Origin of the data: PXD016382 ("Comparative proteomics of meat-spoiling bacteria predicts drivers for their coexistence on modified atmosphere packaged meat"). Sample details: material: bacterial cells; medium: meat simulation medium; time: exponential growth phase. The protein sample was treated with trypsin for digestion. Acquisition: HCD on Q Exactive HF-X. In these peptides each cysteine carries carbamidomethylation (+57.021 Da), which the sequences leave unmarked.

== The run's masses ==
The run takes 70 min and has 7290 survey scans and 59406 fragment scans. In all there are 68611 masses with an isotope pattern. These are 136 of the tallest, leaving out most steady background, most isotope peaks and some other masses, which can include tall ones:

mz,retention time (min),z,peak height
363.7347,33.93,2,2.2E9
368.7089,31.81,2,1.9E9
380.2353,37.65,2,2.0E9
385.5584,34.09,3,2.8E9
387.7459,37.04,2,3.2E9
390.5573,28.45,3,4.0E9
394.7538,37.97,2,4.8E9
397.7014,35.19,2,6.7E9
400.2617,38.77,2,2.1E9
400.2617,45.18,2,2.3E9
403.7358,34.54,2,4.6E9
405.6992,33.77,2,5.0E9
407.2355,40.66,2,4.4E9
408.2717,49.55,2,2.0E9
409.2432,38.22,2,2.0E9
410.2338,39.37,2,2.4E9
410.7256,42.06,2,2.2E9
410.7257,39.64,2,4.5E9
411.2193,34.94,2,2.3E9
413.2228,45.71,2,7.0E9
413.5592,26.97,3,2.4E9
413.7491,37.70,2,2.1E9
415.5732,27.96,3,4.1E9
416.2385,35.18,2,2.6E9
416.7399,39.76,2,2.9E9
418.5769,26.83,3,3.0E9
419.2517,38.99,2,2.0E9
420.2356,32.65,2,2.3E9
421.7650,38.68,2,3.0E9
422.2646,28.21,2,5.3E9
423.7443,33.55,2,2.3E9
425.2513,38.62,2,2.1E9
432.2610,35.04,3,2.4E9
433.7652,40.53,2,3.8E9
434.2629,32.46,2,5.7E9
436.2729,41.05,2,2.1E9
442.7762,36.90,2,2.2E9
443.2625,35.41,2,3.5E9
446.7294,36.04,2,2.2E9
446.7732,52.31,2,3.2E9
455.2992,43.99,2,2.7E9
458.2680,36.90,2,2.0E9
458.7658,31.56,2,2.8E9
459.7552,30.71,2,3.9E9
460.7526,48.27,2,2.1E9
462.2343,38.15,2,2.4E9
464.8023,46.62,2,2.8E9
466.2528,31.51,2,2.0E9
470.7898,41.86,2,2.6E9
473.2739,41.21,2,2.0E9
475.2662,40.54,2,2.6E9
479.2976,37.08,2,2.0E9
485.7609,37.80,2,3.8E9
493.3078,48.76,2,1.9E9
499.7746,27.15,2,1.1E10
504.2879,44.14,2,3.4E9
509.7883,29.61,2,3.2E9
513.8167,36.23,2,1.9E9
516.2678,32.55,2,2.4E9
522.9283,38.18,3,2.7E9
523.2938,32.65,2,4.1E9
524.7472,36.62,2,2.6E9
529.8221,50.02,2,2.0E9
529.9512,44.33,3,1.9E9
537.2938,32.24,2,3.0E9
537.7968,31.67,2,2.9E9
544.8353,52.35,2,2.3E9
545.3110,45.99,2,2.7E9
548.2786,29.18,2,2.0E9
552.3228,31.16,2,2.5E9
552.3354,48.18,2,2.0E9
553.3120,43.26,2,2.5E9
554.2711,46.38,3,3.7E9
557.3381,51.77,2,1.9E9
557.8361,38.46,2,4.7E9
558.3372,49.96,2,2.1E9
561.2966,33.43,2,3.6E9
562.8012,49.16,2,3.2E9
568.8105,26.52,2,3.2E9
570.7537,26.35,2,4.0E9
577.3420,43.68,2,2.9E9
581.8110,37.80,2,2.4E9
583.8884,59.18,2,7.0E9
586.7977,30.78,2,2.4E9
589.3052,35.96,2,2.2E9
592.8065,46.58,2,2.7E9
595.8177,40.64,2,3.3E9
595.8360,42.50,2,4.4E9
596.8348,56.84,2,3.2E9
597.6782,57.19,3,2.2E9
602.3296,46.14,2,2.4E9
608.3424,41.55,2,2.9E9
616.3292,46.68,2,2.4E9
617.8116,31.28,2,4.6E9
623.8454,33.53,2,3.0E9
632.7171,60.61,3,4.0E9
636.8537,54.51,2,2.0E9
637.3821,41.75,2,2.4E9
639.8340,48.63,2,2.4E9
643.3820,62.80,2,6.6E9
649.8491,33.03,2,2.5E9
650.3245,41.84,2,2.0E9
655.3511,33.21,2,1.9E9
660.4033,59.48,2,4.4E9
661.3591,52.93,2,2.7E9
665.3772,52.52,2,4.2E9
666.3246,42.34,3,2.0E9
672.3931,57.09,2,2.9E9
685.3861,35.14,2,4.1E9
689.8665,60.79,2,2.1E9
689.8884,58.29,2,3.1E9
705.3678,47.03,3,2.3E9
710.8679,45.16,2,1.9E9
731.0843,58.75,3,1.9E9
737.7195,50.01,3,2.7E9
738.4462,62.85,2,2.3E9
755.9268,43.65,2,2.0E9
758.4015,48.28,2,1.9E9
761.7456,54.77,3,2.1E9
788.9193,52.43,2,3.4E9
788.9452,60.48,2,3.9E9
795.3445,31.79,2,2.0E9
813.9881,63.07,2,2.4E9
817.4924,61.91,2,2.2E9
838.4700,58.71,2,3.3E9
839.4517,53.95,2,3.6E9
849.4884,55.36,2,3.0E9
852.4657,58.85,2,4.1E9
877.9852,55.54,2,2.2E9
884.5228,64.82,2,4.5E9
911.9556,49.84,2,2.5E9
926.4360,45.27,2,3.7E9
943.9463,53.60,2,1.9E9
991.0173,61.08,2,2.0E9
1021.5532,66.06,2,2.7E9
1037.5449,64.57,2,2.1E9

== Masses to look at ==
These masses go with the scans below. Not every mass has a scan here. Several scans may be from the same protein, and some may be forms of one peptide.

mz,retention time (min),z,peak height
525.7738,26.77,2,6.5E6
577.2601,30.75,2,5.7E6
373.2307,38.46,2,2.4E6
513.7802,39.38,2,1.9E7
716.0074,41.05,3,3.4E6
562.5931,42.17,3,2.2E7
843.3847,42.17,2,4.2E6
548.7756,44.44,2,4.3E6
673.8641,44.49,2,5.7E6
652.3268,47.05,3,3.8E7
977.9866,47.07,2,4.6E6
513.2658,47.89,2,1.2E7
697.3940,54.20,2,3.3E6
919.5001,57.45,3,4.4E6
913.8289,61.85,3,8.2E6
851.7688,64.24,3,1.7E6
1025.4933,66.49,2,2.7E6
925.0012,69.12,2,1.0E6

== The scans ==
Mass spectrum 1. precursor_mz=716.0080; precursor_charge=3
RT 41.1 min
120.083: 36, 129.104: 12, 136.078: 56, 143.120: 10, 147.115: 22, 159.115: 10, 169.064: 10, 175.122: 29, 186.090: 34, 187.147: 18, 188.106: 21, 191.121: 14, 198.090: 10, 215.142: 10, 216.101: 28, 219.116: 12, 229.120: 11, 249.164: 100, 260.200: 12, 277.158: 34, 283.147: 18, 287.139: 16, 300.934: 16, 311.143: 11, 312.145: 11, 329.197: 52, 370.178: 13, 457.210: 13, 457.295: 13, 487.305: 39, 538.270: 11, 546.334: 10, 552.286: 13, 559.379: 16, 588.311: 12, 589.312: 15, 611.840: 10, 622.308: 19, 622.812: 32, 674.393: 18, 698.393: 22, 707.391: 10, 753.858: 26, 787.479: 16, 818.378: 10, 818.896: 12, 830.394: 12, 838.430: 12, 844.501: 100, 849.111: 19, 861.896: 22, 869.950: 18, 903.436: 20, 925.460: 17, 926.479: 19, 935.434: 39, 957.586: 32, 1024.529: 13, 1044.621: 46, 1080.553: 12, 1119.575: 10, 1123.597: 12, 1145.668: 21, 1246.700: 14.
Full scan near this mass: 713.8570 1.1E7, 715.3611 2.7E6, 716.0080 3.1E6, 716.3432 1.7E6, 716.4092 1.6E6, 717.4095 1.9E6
Identified fragments: a2 at 249.164, Imm-Y at 136.078, y3 at 329.197, y17^2 at 935.434, Imm-F at 120.083, b2 at 277.158, y1 at 175.122, y14^2 at 753.858, y16^2 at 861.896, y17-CH4SO^2 at 903.436, y4 at 457.295, y15^2 at 818.378
Rank 1: YIFSEGGM(+15.99)SETDDLQKPGR
Certainty: 0.90
From: Cytosine-specific methyltransferase (sau3AIM, A0A2X0R2F6)

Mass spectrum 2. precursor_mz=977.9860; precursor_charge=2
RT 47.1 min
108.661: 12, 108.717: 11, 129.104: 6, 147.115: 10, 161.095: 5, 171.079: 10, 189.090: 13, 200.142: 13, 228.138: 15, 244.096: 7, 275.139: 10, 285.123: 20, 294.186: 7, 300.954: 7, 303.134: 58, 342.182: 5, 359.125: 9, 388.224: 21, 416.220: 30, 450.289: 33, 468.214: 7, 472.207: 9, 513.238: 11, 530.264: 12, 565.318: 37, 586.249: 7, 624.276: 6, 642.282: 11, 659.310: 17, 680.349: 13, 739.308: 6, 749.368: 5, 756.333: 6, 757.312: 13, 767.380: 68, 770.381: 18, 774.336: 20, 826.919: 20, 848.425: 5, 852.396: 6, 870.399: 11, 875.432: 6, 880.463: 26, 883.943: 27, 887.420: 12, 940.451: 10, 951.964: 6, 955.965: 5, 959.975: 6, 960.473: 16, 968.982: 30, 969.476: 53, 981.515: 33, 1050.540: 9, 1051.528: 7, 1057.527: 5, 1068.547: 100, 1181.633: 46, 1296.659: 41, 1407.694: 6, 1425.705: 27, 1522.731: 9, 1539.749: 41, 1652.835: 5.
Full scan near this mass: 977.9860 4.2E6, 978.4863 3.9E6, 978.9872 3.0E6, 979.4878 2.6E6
Identified fragments: y9 at 1068.547, y6 at 767.380, b3 at 303.134, p-NH3^2 at 969.476, y10 at 1181.633, y11 at 1296.659, y13 at 1539.749, y4 at 565.318, y8 at 981.515, y3 at 450.289, b4 at 416.220, p-H2O^2 at 968.982, y15^2 at 883.943, y12 at 1425.705, y7 at 880.463, a4 at 388.224, b7 at 774.336, y14^2 at 826.919, b3-H2O at 285.123, y13^2 at 770.381, b6 at 659.310, int NL at 228.138, int NL-CO at 200.142, b2 at 189.090, b7-NH3 at 757.312, y5 at 680.349, b8 at 887.420, b5 at 530.264, b8-NH3 at 870.399, b6-NH3 at 642.282, b5-NH3 at 513.238, a3 at 275.139, b2-H2O at 171.079, y1 at 147.115, int LNED at 472.207, int NED at 359.125, y9-H2O at 1050.540, y13-NH3 at 1522.731, y2 at 294.186, int NE at 244.096, y9-NH3 at 1051.528, y12-H2O at 1407.694, y15-NH3^2 at 875.432, b7-H2O at 756.333, y1-H2O at 129.104, y14 at 1652.835, int NLN at 342.182, y6-H2O at 749.368, a2 at 161.095
Rank 1: STNLNEDISTISDDRFK
Certainty: 0.99
From: Cytosine-specific methyltransferase (sau3AIM, A0A2X0R2F6)

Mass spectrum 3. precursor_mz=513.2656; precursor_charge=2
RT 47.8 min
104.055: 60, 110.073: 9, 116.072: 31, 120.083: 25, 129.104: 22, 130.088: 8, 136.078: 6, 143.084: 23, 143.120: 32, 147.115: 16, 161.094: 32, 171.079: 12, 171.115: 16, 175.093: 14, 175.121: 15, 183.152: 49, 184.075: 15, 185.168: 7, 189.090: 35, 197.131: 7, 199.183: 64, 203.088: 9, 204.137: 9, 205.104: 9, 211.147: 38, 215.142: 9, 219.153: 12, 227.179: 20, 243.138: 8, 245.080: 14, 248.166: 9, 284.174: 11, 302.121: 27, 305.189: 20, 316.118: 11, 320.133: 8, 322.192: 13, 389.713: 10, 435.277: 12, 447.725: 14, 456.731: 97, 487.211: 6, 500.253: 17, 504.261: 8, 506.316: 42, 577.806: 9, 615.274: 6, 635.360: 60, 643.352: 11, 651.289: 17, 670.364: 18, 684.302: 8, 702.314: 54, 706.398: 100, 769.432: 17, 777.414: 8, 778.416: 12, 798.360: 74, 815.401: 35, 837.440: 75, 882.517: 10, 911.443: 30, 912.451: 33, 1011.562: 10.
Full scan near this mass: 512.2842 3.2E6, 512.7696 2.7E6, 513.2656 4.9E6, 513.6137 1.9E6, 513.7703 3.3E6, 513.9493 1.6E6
Identified fragments: y6 at 706.398, y7 at 837.440, Imm-M at 104.055, y5 at 635.360, y4 at 506.316, b2 at 189.090, a2 at 161.094, b3-H2O at 302.121, Imm-F at 120.083, y1 at 175.121, y2 at 322.192, b2-H2O at 171.079, y3 at 435.277, b3 at 320.133, p-H2O^2 at 504.261
Rank 1: STMAEAIFR
Certainty: 0.99
From: protein-tyrosine-phosphatase (CNY62_08560, A0A291BZ00)
Probable second peptide in the scan: VADEIEIVGIHDTK (3+), giving y1 at 147.115, b2 at 171.115, y2 at 248.166, y4 at 500.253, y6 at 670.364, y7 at 769.432, y8 at 882.517, y9 at 1011.562

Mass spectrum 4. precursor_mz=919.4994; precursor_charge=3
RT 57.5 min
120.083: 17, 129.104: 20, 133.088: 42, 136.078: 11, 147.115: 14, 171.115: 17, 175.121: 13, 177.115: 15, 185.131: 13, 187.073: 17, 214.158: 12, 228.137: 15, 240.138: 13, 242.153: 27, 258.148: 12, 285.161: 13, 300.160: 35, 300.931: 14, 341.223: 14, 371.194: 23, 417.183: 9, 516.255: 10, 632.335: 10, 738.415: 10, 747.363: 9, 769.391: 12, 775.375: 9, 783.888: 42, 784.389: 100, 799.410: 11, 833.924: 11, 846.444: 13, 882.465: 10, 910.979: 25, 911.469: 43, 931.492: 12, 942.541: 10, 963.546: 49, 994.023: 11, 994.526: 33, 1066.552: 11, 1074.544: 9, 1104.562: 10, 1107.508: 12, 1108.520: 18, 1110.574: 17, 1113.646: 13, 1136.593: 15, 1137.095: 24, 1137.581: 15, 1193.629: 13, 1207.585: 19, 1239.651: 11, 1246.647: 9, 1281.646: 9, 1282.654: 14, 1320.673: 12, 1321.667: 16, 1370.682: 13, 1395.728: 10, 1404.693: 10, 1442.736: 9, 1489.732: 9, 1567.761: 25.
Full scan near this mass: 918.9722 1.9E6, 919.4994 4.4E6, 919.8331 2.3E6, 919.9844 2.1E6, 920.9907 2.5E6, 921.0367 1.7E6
Identified fragments: y8 at 963.546, b3 at 300.160, y19^2+i at 1137.095, b4 at 371.194, y1-H2O at 129.104, b2 at 187.073, y9 at 1110.574, y19^2 at 1136.593, y1 at 147.115, b22^2 at 1239.651, Imm-Y at 136.078
Rank 1: GELALNVQQNHSIQLM(+15.99)PAIQYLMK selected as M+1
Certainty: 0.65
Runners-up: GELALN(+0.98)VQQNHSIQLM(+15.99)PAIQYLMK (0.10); GELALNVQQN(+0.98)HSIQLM(+15.99)PAIQYLMK (0.05)
A deamidated peptide is hard to tell from a heavier isotope of the unmodified one.
From: tRNA (Adenosine(37)-N6)-threonylcarbamoyltransferase complex dimerization subunit type 1 TsaB (tsaB, A0A1D2L2W7), if the peptide is right

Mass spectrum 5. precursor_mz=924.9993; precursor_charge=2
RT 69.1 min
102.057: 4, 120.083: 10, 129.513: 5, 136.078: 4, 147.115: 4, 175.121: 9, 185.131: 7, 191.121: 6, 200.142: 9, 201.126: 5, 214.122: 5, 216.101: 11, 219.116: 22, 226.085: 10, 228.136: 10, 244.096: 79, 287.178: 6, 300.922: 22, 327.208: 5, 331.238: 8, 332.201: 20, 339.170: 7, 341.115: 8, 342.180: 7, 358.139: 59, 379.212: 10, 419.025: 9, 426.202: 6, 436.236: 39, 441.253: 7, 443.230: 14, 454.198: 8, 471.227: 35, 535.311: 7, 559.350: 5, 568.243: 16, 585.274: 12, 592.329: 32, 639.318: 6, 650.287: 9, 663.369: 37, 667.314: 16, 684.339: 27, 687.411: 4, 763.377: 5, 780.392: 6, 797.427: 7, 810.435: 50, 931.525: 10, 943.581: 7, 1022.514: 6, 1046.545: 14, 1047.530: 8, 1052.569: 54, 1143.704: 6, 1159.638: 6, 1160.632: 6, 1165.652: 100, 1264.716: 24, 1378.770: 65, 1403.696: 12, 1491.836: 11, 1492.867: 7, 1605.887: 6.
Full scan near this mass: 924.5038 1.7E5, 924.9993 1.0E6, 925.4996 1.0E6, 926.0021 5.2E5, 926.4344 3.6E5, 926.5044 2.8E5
Identified fragments: y11 at 1165.652, b2 at 244.096, y13 at 1378.770, b3 at 358.139, y10 at 1052.569, y8 at 810.435, y4 at 436.236, y7 at 663.369, b4 at 471.227, y6 at 592.329, b6 at 684.339, y12 at 1264.716, int FA at 219.116, int LFA at 332.201, b5-NH3 at 568.243, b6-NH3 at 667.314, a4 at 443.230, b5 at 585.274, a2 at 216.101, y14 at 1491.836, int NI at 228.136, y3 at 379.212, Imm-F at 120.083, b2-H2O at 226.085, y1 at 175.121, int NI-CO at 200.142, b3-NH3 at 341.115, b4-NH3 at 454.198, y5 at 535.311, b7 at 797.427, int NIN at 342.180, int NINV at 441.253, int FA-CO at 191.121, y15 at 1605.887, b7-NH3 at 780.392, int INV at 327.208, int NV at 214.122, Imm-E at 102.057
Rank 1: NENINVLELFAGVGGFR
Certainty: 0.99
From: Cytosine-specific methyltransferase (sau3AIM, A0A2X0R2F6)

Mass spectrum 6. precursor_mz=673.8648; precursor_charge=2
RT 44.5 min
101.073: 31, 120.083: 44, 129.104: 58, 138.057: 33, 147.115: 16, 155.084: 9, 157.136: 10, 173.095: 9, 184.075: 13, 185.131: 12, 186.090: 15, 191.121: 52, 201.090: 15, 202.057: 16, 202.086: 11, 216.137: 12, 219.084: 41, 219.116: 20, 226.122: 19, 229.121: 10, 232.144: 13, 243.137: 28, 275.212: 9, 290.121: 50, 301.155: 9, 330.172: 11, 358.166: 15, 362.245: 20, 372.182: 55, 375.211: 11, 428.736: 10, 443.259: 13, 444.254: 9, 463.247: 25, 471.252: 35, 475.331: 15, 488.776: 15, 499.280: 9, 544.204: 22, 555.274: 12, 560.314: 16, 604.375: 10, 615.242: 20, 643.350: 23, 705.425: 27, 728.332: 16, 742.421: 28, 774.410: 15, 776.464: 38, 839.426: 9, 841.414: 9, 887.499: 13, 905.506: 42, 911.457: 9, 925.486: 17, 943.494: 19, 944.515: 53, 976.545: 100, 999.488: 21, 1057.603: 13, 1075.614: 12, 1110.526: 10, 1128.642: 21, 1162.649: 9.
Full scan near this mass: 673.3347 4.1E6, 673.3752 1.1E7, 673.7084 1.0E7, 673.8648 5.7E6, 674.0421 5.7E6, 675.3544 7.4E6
Identified fragments: y1-H2O at 129.104, y9 at 944.515, b3 at 290.121, b2 at 219.084, y11 at 1128.642, b3-CH4SO at 226.122, y1 at 147.115, y5 at 560.314, y7 at 774.410, y8 at 887.499, y10 at 1057.603, b2-CH4SO at 155.084, y8^2 at 444.254
Rank 1: AM(+15.99)AIGLVDGNEIK
Certainty: 0.99
From: tRNA (Adenosine(37)-N6)-threonylcarbamoyltransferase complex dimerization subunit type 1 TsaB (tsaB, A0A1D2L2W7)
Probable second peptide in the scan: ANKTDLVNSVAEATELSKK (3+), giving b2 at 186.090, y2 at 275.212, y3 at 362.245, y4 at 475.331, y5 at 604.375, b6 at 643.350, y6 at 705.425, b7 at 742.421, y7 at 776.464, y8 at 905.506, b9 at 943.494, y9 at 976.545, y10 at 1075.614, y11 at 1162.649

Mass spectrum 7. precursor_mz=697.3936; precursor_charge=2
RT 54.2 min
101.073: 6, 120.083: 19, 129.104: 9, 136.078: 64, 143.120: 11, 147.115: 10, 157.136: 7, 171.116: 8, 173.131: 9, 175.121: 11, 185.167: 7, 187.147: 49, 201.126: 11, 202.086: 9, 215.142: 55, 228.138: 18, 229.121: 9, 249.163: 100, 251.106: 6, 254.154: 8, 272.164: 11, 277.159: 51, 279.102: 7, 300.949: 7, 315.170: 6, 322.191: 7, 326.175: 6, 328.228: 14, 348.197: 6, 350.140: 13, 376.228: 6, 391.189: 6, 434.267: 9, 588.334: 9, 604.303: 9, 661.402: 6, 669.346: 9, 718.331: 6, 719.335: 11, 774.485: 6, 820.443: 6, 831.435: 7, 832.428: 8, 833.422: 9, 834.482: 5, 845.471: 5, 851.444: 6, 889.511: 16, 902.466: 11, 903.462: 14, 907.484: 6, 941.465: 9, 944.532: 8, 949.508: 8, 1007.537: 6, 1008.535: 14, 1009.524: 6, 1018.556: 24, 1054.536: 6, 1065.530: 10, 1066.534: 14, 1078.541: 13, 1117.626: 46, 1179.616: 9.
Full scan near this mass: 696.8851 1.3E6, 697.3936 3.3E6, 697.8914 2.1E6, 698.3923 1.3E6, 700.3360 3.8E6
Identified fragments: a2 at 249.163, Imm-Y at 136.078, b2 at 277.159, y10 at 1117.626, y9 at 1018.556, y8 at 889.511, y1 at 147.115, y1-H2O at 129.104, y4 at 434.267, b3 at 376.228, int NLS at 315.170, y7 at 774.485, y6 at 661.402
Rank 1: YIVEDLNLSLSK
Certainty: 0.99
From: ABC transporter ATP-binding protein (fecE, A0A1D2K9J8)

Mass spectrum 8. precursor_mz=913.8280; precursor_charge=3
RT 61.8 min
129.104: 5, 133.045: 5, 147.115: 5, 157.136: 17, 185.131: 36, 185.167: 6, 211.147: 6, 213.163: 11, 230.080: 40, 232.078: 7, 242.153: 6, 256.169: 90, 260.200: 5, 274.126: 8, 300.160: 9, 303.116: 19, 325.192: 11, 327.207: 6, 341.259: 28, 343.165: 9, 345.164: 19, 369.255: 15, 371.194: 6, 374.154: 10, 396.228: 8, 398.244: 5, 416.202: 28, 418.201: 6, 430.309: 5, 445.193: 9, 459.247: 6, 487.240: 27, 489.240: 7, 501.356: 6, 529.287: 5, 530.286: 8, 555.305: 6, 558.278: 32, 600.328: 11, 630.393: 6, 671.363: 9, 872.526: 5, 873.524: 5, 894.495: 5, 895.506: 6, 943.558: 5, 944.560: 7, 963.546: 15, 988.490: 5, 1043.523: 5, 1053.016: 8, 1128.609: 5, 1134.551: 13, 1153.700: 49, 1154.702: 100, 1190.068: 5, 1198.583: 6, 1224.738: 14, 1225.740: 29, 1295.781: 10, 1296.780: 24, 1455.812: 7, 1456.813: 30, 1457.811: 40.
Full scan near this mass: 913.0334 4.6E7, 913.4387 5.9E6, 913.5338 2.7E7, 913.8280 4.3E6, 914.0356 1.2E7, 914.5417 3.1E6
Identified fragments: y8 at 963.546, b3 at 300.160, b4 at 371.194, y1 at 147.115
Rank 1: GELALNVQQNHSIQLMPAIQYLMK
Certainty: 0.60
From: tRNA (Adenosine(37)-N6)-threonylcarbamoyltransferase complex dimerization subunit type 1 TsaB (tsaB, A0A1D2L2W7), if the peptide is right

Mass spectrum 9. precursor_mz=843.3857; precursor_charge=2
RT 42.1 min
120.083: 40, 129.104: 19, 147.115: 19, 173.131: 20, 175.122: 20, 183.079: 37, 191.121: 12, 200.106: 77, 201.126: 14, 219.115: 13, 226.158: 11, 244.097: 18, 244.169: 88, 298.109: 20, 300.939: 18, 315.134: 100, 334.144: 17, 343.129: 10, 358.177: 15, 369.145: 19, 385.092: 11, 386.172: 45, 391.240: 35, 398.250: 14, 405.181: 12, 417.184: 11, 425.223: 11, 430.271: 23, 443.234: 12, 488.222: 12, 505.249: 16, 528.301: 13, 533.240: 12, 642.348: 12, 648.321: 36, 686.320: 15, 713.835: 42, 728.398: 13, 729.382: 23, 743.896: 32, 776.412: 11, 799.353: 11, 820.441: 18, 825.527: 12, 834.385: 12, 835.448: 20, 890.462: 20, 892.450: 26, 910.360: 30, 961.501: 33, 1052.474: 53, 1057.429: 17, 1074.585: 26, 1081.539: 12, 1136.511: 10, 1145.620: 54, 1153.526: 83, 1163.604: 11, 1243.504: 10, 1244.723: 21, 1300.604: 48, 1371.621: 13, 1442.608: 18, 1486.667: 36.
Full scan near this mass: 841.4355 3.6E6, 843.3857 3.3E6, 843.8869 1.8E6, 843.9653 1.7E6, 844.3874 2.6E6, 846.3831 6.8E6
Identified fragments: b3 at 315.134, y2 at 244.169, y9 at 1153.526, b2 at 200.106, y8 at 1052.474, y10 at 1300.604, b4 at 386.172, Imm-F at 120.083, b2-NH3 at 183.079, y12 at 1486.667, y3 at 391.240, y7 at 892.450, y6 at 729.382, b3-NH3 at 298.109, y1-H2O at 129.104, y1 at 147.115, b4-NH3 at 369.145, int QD at 244.097, b12 at 1442.608, int DAF at 334.144, a5 at 505.249, a4 at 358.177, y11^2 at 686.320, y4 at 528.301, int AF at 219.115, y5 at 642.348, p-H2O^2 at 834.385, int AF-CO at 191.121, b5 at 533.240, y13-NH3^2 at 799.353, y2-H2O at 226.158, y9-NH3 at 1136.511
Rank 1: AQDAFTCYSNHFPK
Certainty: 0.99
From: Cytosine-specific methyltransferase (sau3AIM, A0A2X0R2F6)

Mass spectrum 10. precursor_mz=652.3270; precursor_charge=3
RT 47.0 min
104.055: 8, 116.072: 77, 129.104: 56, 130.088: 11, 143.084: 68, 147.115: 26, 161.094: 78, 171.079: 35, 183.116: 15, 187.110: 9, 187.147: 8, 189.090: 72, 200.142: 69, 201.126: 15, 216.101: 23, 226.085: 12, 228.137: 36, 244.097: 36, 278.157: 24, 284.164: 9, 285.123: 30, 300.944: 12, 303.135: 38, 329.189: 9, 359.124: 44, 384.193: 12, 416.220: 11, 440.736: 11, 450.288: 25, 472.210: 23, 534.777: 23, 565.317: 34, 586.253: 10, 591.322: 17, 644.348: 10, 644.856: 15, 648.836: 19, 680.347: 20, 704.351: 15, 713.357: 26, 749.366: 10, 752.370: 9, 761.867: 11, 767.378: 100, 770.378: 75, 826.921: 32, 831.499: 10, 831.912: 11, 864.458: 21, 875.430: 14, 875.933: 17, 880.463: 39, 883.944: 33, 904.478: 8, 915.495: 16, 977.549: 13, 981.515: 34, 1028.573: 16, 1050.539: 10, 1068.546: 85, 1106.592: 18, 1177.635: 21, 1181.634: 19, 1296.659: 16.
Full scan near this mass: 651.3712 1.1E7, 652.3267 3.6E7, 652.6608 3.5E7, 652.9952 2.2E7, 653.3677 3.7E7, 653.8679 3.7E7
Same neutral mass as scan 2, at another charge and at about the same time. The peaks in common include scan 2's y7, y8, y9, y10, y11, y13^2, y14^2 and y15^2.
Identified fragments: y6 at 767.378, y9 at 1068.546, a2 at 161.094, y13^2 at 770.378, b2 at 189.090, int NL-CO at 200.142, y1-H2O at 129.104, int NED at 359.124, y7 at 880.463, b3 at 303.135, int NE at 244.097, int NL at 228.137, b2-H2O at 171.079, y4 at 565.317, y8 at 981.515, y15^2 at 883.944, y14^2 at 826.921, b3-H2O at 285.123, y12^2 at 713.357, y1 at 147.115, y3 at 450.288, y9^2 at 534.777, int TN at 216.101, int LNED at 472.210, y5 at 680.347, y11^2 at 648.836, y10 at 1181.634, y15-NH3^2+i at 875.933, y10^2 at 591.322, y11 at 1296.659, y12-H2O^2 at 704.351, int IS at 201.126, int IS-H2O at 183.116, y15-NH3^2 at 875.430, y6^2 at 384.193, int NE-H2O at 226.085, y13-NH3^2 at 761.867, y7^2 at 440.736, b4 at 416.220, y1-NH3 at 130.088, y6-H2O at 749.366, y9-H2O at 1050.539, int TNL at 329.189
Rank 1: STNLNEDISTISDDRFK
Certainty: 0.99
From: Cytosine-specific methyltransferase (sau3AIM, A0A2X0R2F6)

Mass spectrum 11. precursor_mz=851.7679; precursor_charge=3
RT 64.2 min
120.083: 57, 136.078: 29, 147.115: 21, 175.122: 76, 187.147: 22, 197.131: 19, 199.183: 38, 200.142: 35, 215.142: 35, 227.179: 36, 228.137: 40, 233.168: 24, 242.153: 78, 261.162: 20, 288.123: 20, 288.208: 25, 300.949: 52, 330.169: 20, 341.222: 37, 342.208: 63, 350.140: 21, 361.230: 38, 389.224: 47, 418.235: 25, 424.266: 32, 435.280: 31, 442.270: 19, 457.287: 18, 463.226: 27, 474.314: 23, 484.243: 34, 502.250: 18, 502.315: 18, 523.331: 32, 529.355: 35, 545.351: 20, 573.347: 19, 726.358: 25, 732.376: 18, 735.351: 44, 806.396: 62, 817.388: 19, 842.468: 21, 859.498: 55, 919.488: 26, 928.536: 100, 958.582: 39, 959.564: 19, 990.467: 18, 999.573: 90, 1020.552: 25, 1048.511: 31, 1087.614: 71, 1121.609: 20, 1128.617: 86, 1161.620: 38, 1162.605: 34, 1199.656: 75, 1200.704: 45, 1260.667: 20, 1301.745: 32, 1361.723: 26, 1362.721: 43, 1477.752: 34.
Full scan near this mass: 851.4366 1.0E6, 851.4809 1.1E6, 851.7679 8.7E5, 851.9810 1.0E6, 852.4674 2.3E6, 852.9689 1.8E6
Identified fragments: none
Rank 1: not identified

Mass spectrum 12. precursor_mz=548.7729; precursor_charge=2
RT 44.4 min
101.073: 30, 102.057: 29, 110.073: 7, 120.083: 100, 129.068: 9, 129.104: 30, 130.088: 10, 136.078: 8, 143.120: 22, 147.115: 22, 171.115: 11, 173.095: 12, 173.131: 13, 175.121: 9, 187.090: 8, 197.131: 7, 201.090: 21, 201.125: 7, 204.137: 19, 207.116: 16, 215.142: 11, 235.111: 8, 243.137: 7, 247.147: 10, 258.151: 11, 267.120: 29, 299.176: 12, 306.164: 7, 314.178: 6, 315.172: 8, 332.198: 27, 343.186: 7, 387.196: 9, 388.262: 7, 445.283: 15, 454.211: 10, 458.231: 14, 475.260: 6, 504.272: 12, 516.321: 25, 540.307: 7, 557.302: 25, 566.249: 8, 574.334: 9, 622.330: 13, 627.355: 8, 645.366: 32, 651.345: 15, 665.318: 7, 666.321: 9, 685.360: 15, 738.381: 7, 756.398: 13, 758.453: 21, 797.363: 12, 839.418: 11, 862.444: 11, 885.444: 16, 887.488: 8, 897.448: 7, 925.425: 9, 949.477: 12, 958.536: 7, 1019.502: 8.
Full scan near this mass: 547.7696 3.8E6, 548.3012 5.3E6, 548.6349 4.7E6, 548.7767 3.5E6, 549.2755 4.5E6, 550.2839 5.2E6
Identified fragments: Imm-F at 120.083, y1-H2O at 129.104, Imm-E at 102.057, y1 at 147.115, y2 at 204.137, a2 at 207.116, y9 at 949.477, y8 at 862.444, y1-NH3 at 130.088, b2 at 235.111, y4 at 388.262
Rank 1: FSDEMVAIGK
Certainty: 0.65
From: ABC transporter ATP-binding protein (fecE, A0A1D2K9J8), if the peptide is right

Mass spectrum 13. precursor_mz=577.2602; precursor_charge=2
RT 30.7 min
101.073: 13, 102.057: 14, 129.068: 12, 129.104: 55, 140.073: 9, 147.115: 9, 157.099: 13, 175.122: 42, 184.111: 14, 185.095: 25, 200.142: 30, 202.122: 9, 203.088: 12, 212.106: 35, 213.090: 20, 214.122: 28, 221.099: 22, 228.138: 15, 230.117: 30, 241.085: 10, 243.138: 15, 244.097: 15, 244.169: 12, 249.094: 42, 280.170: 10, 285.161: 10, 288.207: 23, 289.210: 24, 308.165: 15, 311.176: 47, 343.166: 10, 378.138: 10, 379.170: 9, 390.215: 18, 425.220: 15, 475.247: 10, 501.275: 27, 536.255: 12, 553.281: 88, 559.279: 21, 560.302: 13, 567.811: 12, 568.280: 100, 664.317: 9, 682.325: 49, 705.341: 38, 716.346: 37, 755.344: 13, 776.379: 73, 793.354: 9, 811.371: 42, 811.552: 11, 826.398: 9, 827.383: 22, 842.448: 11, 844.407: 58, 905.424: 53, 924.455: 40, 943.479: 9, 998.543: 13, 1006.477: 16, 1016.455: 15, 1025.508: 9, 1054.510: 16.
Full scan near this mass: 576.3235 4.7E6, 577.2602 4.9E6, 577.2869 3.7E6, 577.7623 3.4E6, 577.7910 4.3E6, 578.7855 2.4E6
Identified fragments: y6 at 776.379, y7 at 905.424, b2 at 249.094, y1 at 175.122, y5 at 705.341, b2-CH4SO at 185.095, a2 at 221.099, y8 at 1006.477, Imm-E at 102.057, y3 at 475.247, b3 at 378.138
Rank 1: M(+15.99)TEAETNWR
Certainty: 0.99
From: tRNA (Adenosine(37)-N6)-threonylcarbamoyltransferase complex dimerization subunit type 1 TsaB (tsaB, A0A1D2L2W7)

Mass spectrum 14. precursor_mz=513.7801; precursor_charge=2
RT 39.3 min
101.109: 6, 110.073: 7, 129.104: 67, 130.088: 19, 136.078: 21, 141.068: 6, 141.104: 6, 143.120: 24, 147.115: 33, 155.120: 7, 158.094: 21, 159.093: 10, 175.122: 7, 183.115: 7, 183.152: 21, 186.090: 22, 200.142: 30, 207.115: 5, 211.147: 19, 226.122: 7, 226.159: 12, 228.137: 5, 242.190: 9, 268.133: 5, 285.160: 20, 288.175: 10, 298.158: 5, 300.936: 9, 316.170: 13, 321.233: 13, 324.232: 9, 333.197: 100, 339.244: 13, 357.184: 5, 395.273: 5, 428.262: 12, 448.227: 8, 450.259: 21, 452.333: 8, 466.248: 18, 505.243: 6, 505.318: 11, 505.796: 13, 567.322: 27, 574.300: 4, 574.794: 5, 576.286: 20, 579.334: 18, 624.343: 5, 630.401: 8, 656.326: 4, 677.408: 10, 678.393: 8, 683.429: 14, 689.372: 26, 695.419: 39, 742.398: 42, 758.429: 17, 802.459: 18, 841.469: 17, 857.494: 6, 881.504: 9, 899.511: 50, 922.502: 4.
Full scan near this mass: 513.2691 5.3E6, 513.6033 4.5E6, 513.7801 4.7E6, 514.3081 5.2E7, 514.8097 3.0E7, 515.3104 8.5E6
Identified fragments: y6 at 742.398, b7 at 689.372, b2 at 186.090, Imm-Y at 136.078, a2 at 158.094, b3 at 285.160, y5 at 579.334, y4 at 466.248, y7 at 841.469, b4 at 448.227, y1 at 175.122, b3-NH3 at 268.133
Rank 1: NAVYIGAYR
Certainty: 0.99
From: tRNA (Adenosine(37)-N6)-threonylcarbamoyltransferase complex dimerization subunit type 1 TsaB (tsaB, A0A1D2L2W7)

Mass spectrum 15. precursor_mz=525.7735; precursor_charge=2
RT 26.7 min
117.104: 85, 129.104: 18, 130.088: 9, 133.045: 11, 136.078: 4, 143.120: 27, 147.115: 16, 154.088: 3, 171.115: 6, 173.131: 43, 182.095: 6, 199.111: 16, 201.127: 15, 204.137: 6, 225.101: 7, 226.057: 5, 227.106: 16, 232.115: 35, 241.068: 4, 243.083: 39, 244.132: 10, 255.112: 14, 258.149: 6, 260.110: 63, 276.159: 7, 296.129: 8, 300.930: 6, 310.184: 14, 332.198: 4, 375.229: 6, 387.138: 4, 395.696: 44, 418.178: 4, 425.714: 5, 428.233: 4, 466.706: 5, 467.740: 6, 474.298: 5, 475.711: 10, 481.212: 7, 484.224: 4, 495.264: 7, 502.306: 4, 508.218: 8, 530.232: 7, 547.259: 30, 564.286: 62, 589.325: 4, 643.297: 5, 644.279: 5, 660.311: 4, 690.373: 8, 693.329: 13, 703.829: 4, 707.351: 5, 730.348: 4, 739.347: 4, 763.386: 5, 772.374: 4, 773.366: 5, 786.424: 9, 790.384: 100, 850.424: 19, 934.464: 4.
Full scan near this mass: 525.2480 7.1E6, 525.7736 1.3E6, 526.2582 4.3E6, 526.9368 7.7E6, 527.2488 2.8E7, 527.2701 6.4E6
Identified fragments: a2 at 173.131, y9 at 850.424, y1-H2O at 129.104, y1 at 147.115, b2 at 201.127, y1-NH3 at 130.088, y9-CH4SO at 786.424, y2 at 204.137, y9^2 at 425.714, y8 at 763.386, y3 at 332.198, y5 at 502.306
Rank 1: SLSGGM(+15.99)GIQGK
Certainty: 0.90
From: Cytosine-specific methyltransferase (sau3AIM, A0A2X0R2F6)

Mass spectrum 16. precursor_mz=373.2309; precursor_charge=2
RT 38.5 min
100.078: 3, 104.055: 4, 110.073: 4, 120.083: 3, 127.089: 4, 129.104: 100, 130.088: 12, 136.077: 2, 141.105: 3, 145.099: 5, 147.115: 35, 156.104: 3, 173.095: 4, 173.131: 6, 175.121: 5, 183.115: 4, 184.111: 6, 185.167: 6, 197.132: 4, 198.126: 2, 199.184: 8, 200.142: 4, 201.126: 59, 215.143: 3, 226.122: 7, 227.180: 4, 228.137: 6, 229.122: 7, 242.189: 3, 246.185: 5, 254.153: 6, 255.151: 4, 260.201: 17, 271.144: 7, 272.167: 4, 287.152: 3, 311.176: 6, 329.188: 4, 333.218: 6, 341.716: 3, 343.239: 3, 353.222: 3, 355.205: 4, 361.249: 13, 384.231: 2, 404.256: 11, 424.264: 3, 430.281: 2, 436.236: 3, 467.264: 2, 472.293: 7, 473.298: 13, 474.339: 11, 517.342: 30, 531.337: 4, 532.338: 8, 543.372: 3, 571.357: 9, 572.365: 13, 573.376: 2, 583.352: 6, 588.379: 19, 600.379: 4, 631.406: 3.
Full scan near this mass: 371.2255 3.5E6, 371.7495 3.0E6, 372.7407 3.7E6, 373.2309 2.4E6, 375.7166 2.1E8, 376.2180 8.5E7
Identified fragments: none
Rank 1: not identified

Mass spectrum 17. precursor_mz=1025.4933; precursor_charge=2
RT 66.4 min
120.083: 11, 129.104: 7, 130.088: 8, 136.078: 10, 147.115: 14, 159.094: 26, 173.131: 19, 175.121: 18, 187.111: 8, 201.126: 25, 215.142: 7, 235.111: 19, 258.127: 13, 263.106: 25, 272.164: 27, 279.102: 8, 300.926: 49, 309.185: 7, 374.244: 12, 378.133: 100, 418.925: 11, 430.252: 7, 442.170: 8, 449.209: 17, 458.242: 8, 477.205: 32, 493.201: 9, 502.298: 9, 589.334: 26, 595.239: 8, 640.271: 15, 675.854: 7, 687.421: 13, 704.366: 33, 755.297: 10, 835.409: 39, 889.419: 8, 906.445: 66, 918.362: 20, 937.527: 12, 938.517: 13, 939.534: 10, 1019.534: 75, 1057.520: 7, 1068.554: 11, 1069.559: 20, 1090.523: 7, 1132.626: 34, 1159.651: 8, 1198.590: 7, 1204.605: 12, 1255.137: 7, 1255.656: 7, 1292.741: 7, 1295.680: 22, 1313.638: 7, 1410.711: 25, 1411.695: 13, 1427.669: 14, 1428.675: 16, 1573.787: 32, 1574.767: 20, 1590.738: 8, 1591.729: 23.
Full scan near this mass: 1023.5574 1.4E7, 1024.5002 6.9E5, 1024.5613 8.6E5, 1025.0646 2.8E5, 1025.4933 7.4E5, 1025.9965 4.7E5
Identified fragments: b3 at 378.133, y9 at 1019.534, y8 at 906.445, y7 at 835.409, y10 at 1132.626, y6 at 704.366, b4 at 477.205, y13 at 1573.787, y5 at 589.334, b2 at 263.106, y12 at 1410.711, y11 at 1295.680, b7 at 918.362, a2 at 235.111, a4 at 449.209, b5 at 640.271, y1 at 147.115, y3 at 374.244, Imm-F at 120.083, b6 at 755.297, Imm-Y at 136.078, int DVYD at 493.201, y8-NH3 at 889.419, y1-NH3 at 130.088, int YD at 279.102, y1-H2O at 129.104
Rank 1: DFDVYDYIIAMDSQNLK
Certainty: 0.99
From: protein-tyrosine-phosphatase (CNY62_08560, A0A291BZ00)
Probable second peptide in the scan: TVAWYDNEMSYTAQLVR (2+), giving y1 at 175.121, b2 at 201.126, b3 at 272.164, b4 at 458.242, y6 at 687.421, y8 at 937.527

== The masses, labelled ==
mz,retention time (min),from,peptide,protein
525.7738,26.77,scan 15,SLSGGM(+15.99)GIQGK,sau3AIM
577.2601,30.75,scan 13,M(+15.99)TEAETNWR,tsaB
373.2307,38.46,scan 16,no label,-
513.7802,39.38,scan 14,NAVYIGAYR,tsaB
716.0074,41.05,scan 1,YIFSEGGM(+15.99)SETDDLQKPGR,sau3AIM
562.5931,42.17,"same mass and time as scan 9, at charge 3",AQDAFTCYSNHFPK,sau3AIM
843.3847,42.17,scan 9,AQDAFTCYSNHFPK,sau3AIM
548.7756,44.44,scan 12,FSDEMVAIGK (uncertain),"fecE, if the peptide is right"
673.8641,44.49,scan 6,AM(+15.99)AIGLVDGNEIK,tsaB
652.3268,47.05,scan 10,STNLNEDISTISDDRFK,sau3AIM
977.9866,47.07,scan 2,STNLNEDISTISDDRFK,sau3AIM
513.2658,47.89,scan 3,STMAEAIFR,protein-tyrosine-phosphatase (A0A291BZ00)
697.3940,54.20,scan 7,YIVEDLNLSLSK,fecE
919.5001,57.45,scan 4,GELALNVQQNHSIQLM(+15.99)PAIQYLMK selected as M+1 (uncertain),"tsaB, if the peptide is right"
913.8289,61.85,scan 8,GELALNVQQNHSIQLMPAIQYLMK (uncertain),"tsaB, if the peptide is right"
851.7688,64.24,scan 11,no label,-
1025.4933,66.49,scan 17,DFDVYDYIIAMDSQNLK,protein-tyrosine-phosphatase (A0A291BZ00)
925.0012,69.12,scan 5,NENINVLELFAGVGGFR,sau3AIM

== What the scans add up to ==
- Scans 1, 2, 5, 9, 10 and 15: 5 peptides of Cytosine-specific methyltransferase (sau3AIM, A0A2X0R2F6). These scans cover residues 3-19, 44-74, 95-105 and 312-330 of its 404 residues.
- Scans 3 and 17: 2 peptides of protein-tyrosine-phosphatase (CNY62_08560, A0A291BZ00). These scans cover residues 23-31 and 84-100 of its 161 residues.
- Scans 6, 13 and 14: 3 peptides of tRNA (Adenosine(37)-N6)-threonylcarbamoyltransferase complex dimerization subunit type 1 TsaB (tsaB, A0A1D2L2W7). These scans cover residues 12-24, 119-127 and 220-228 of its 234 residues. Scans 4 and 8 may belong here too.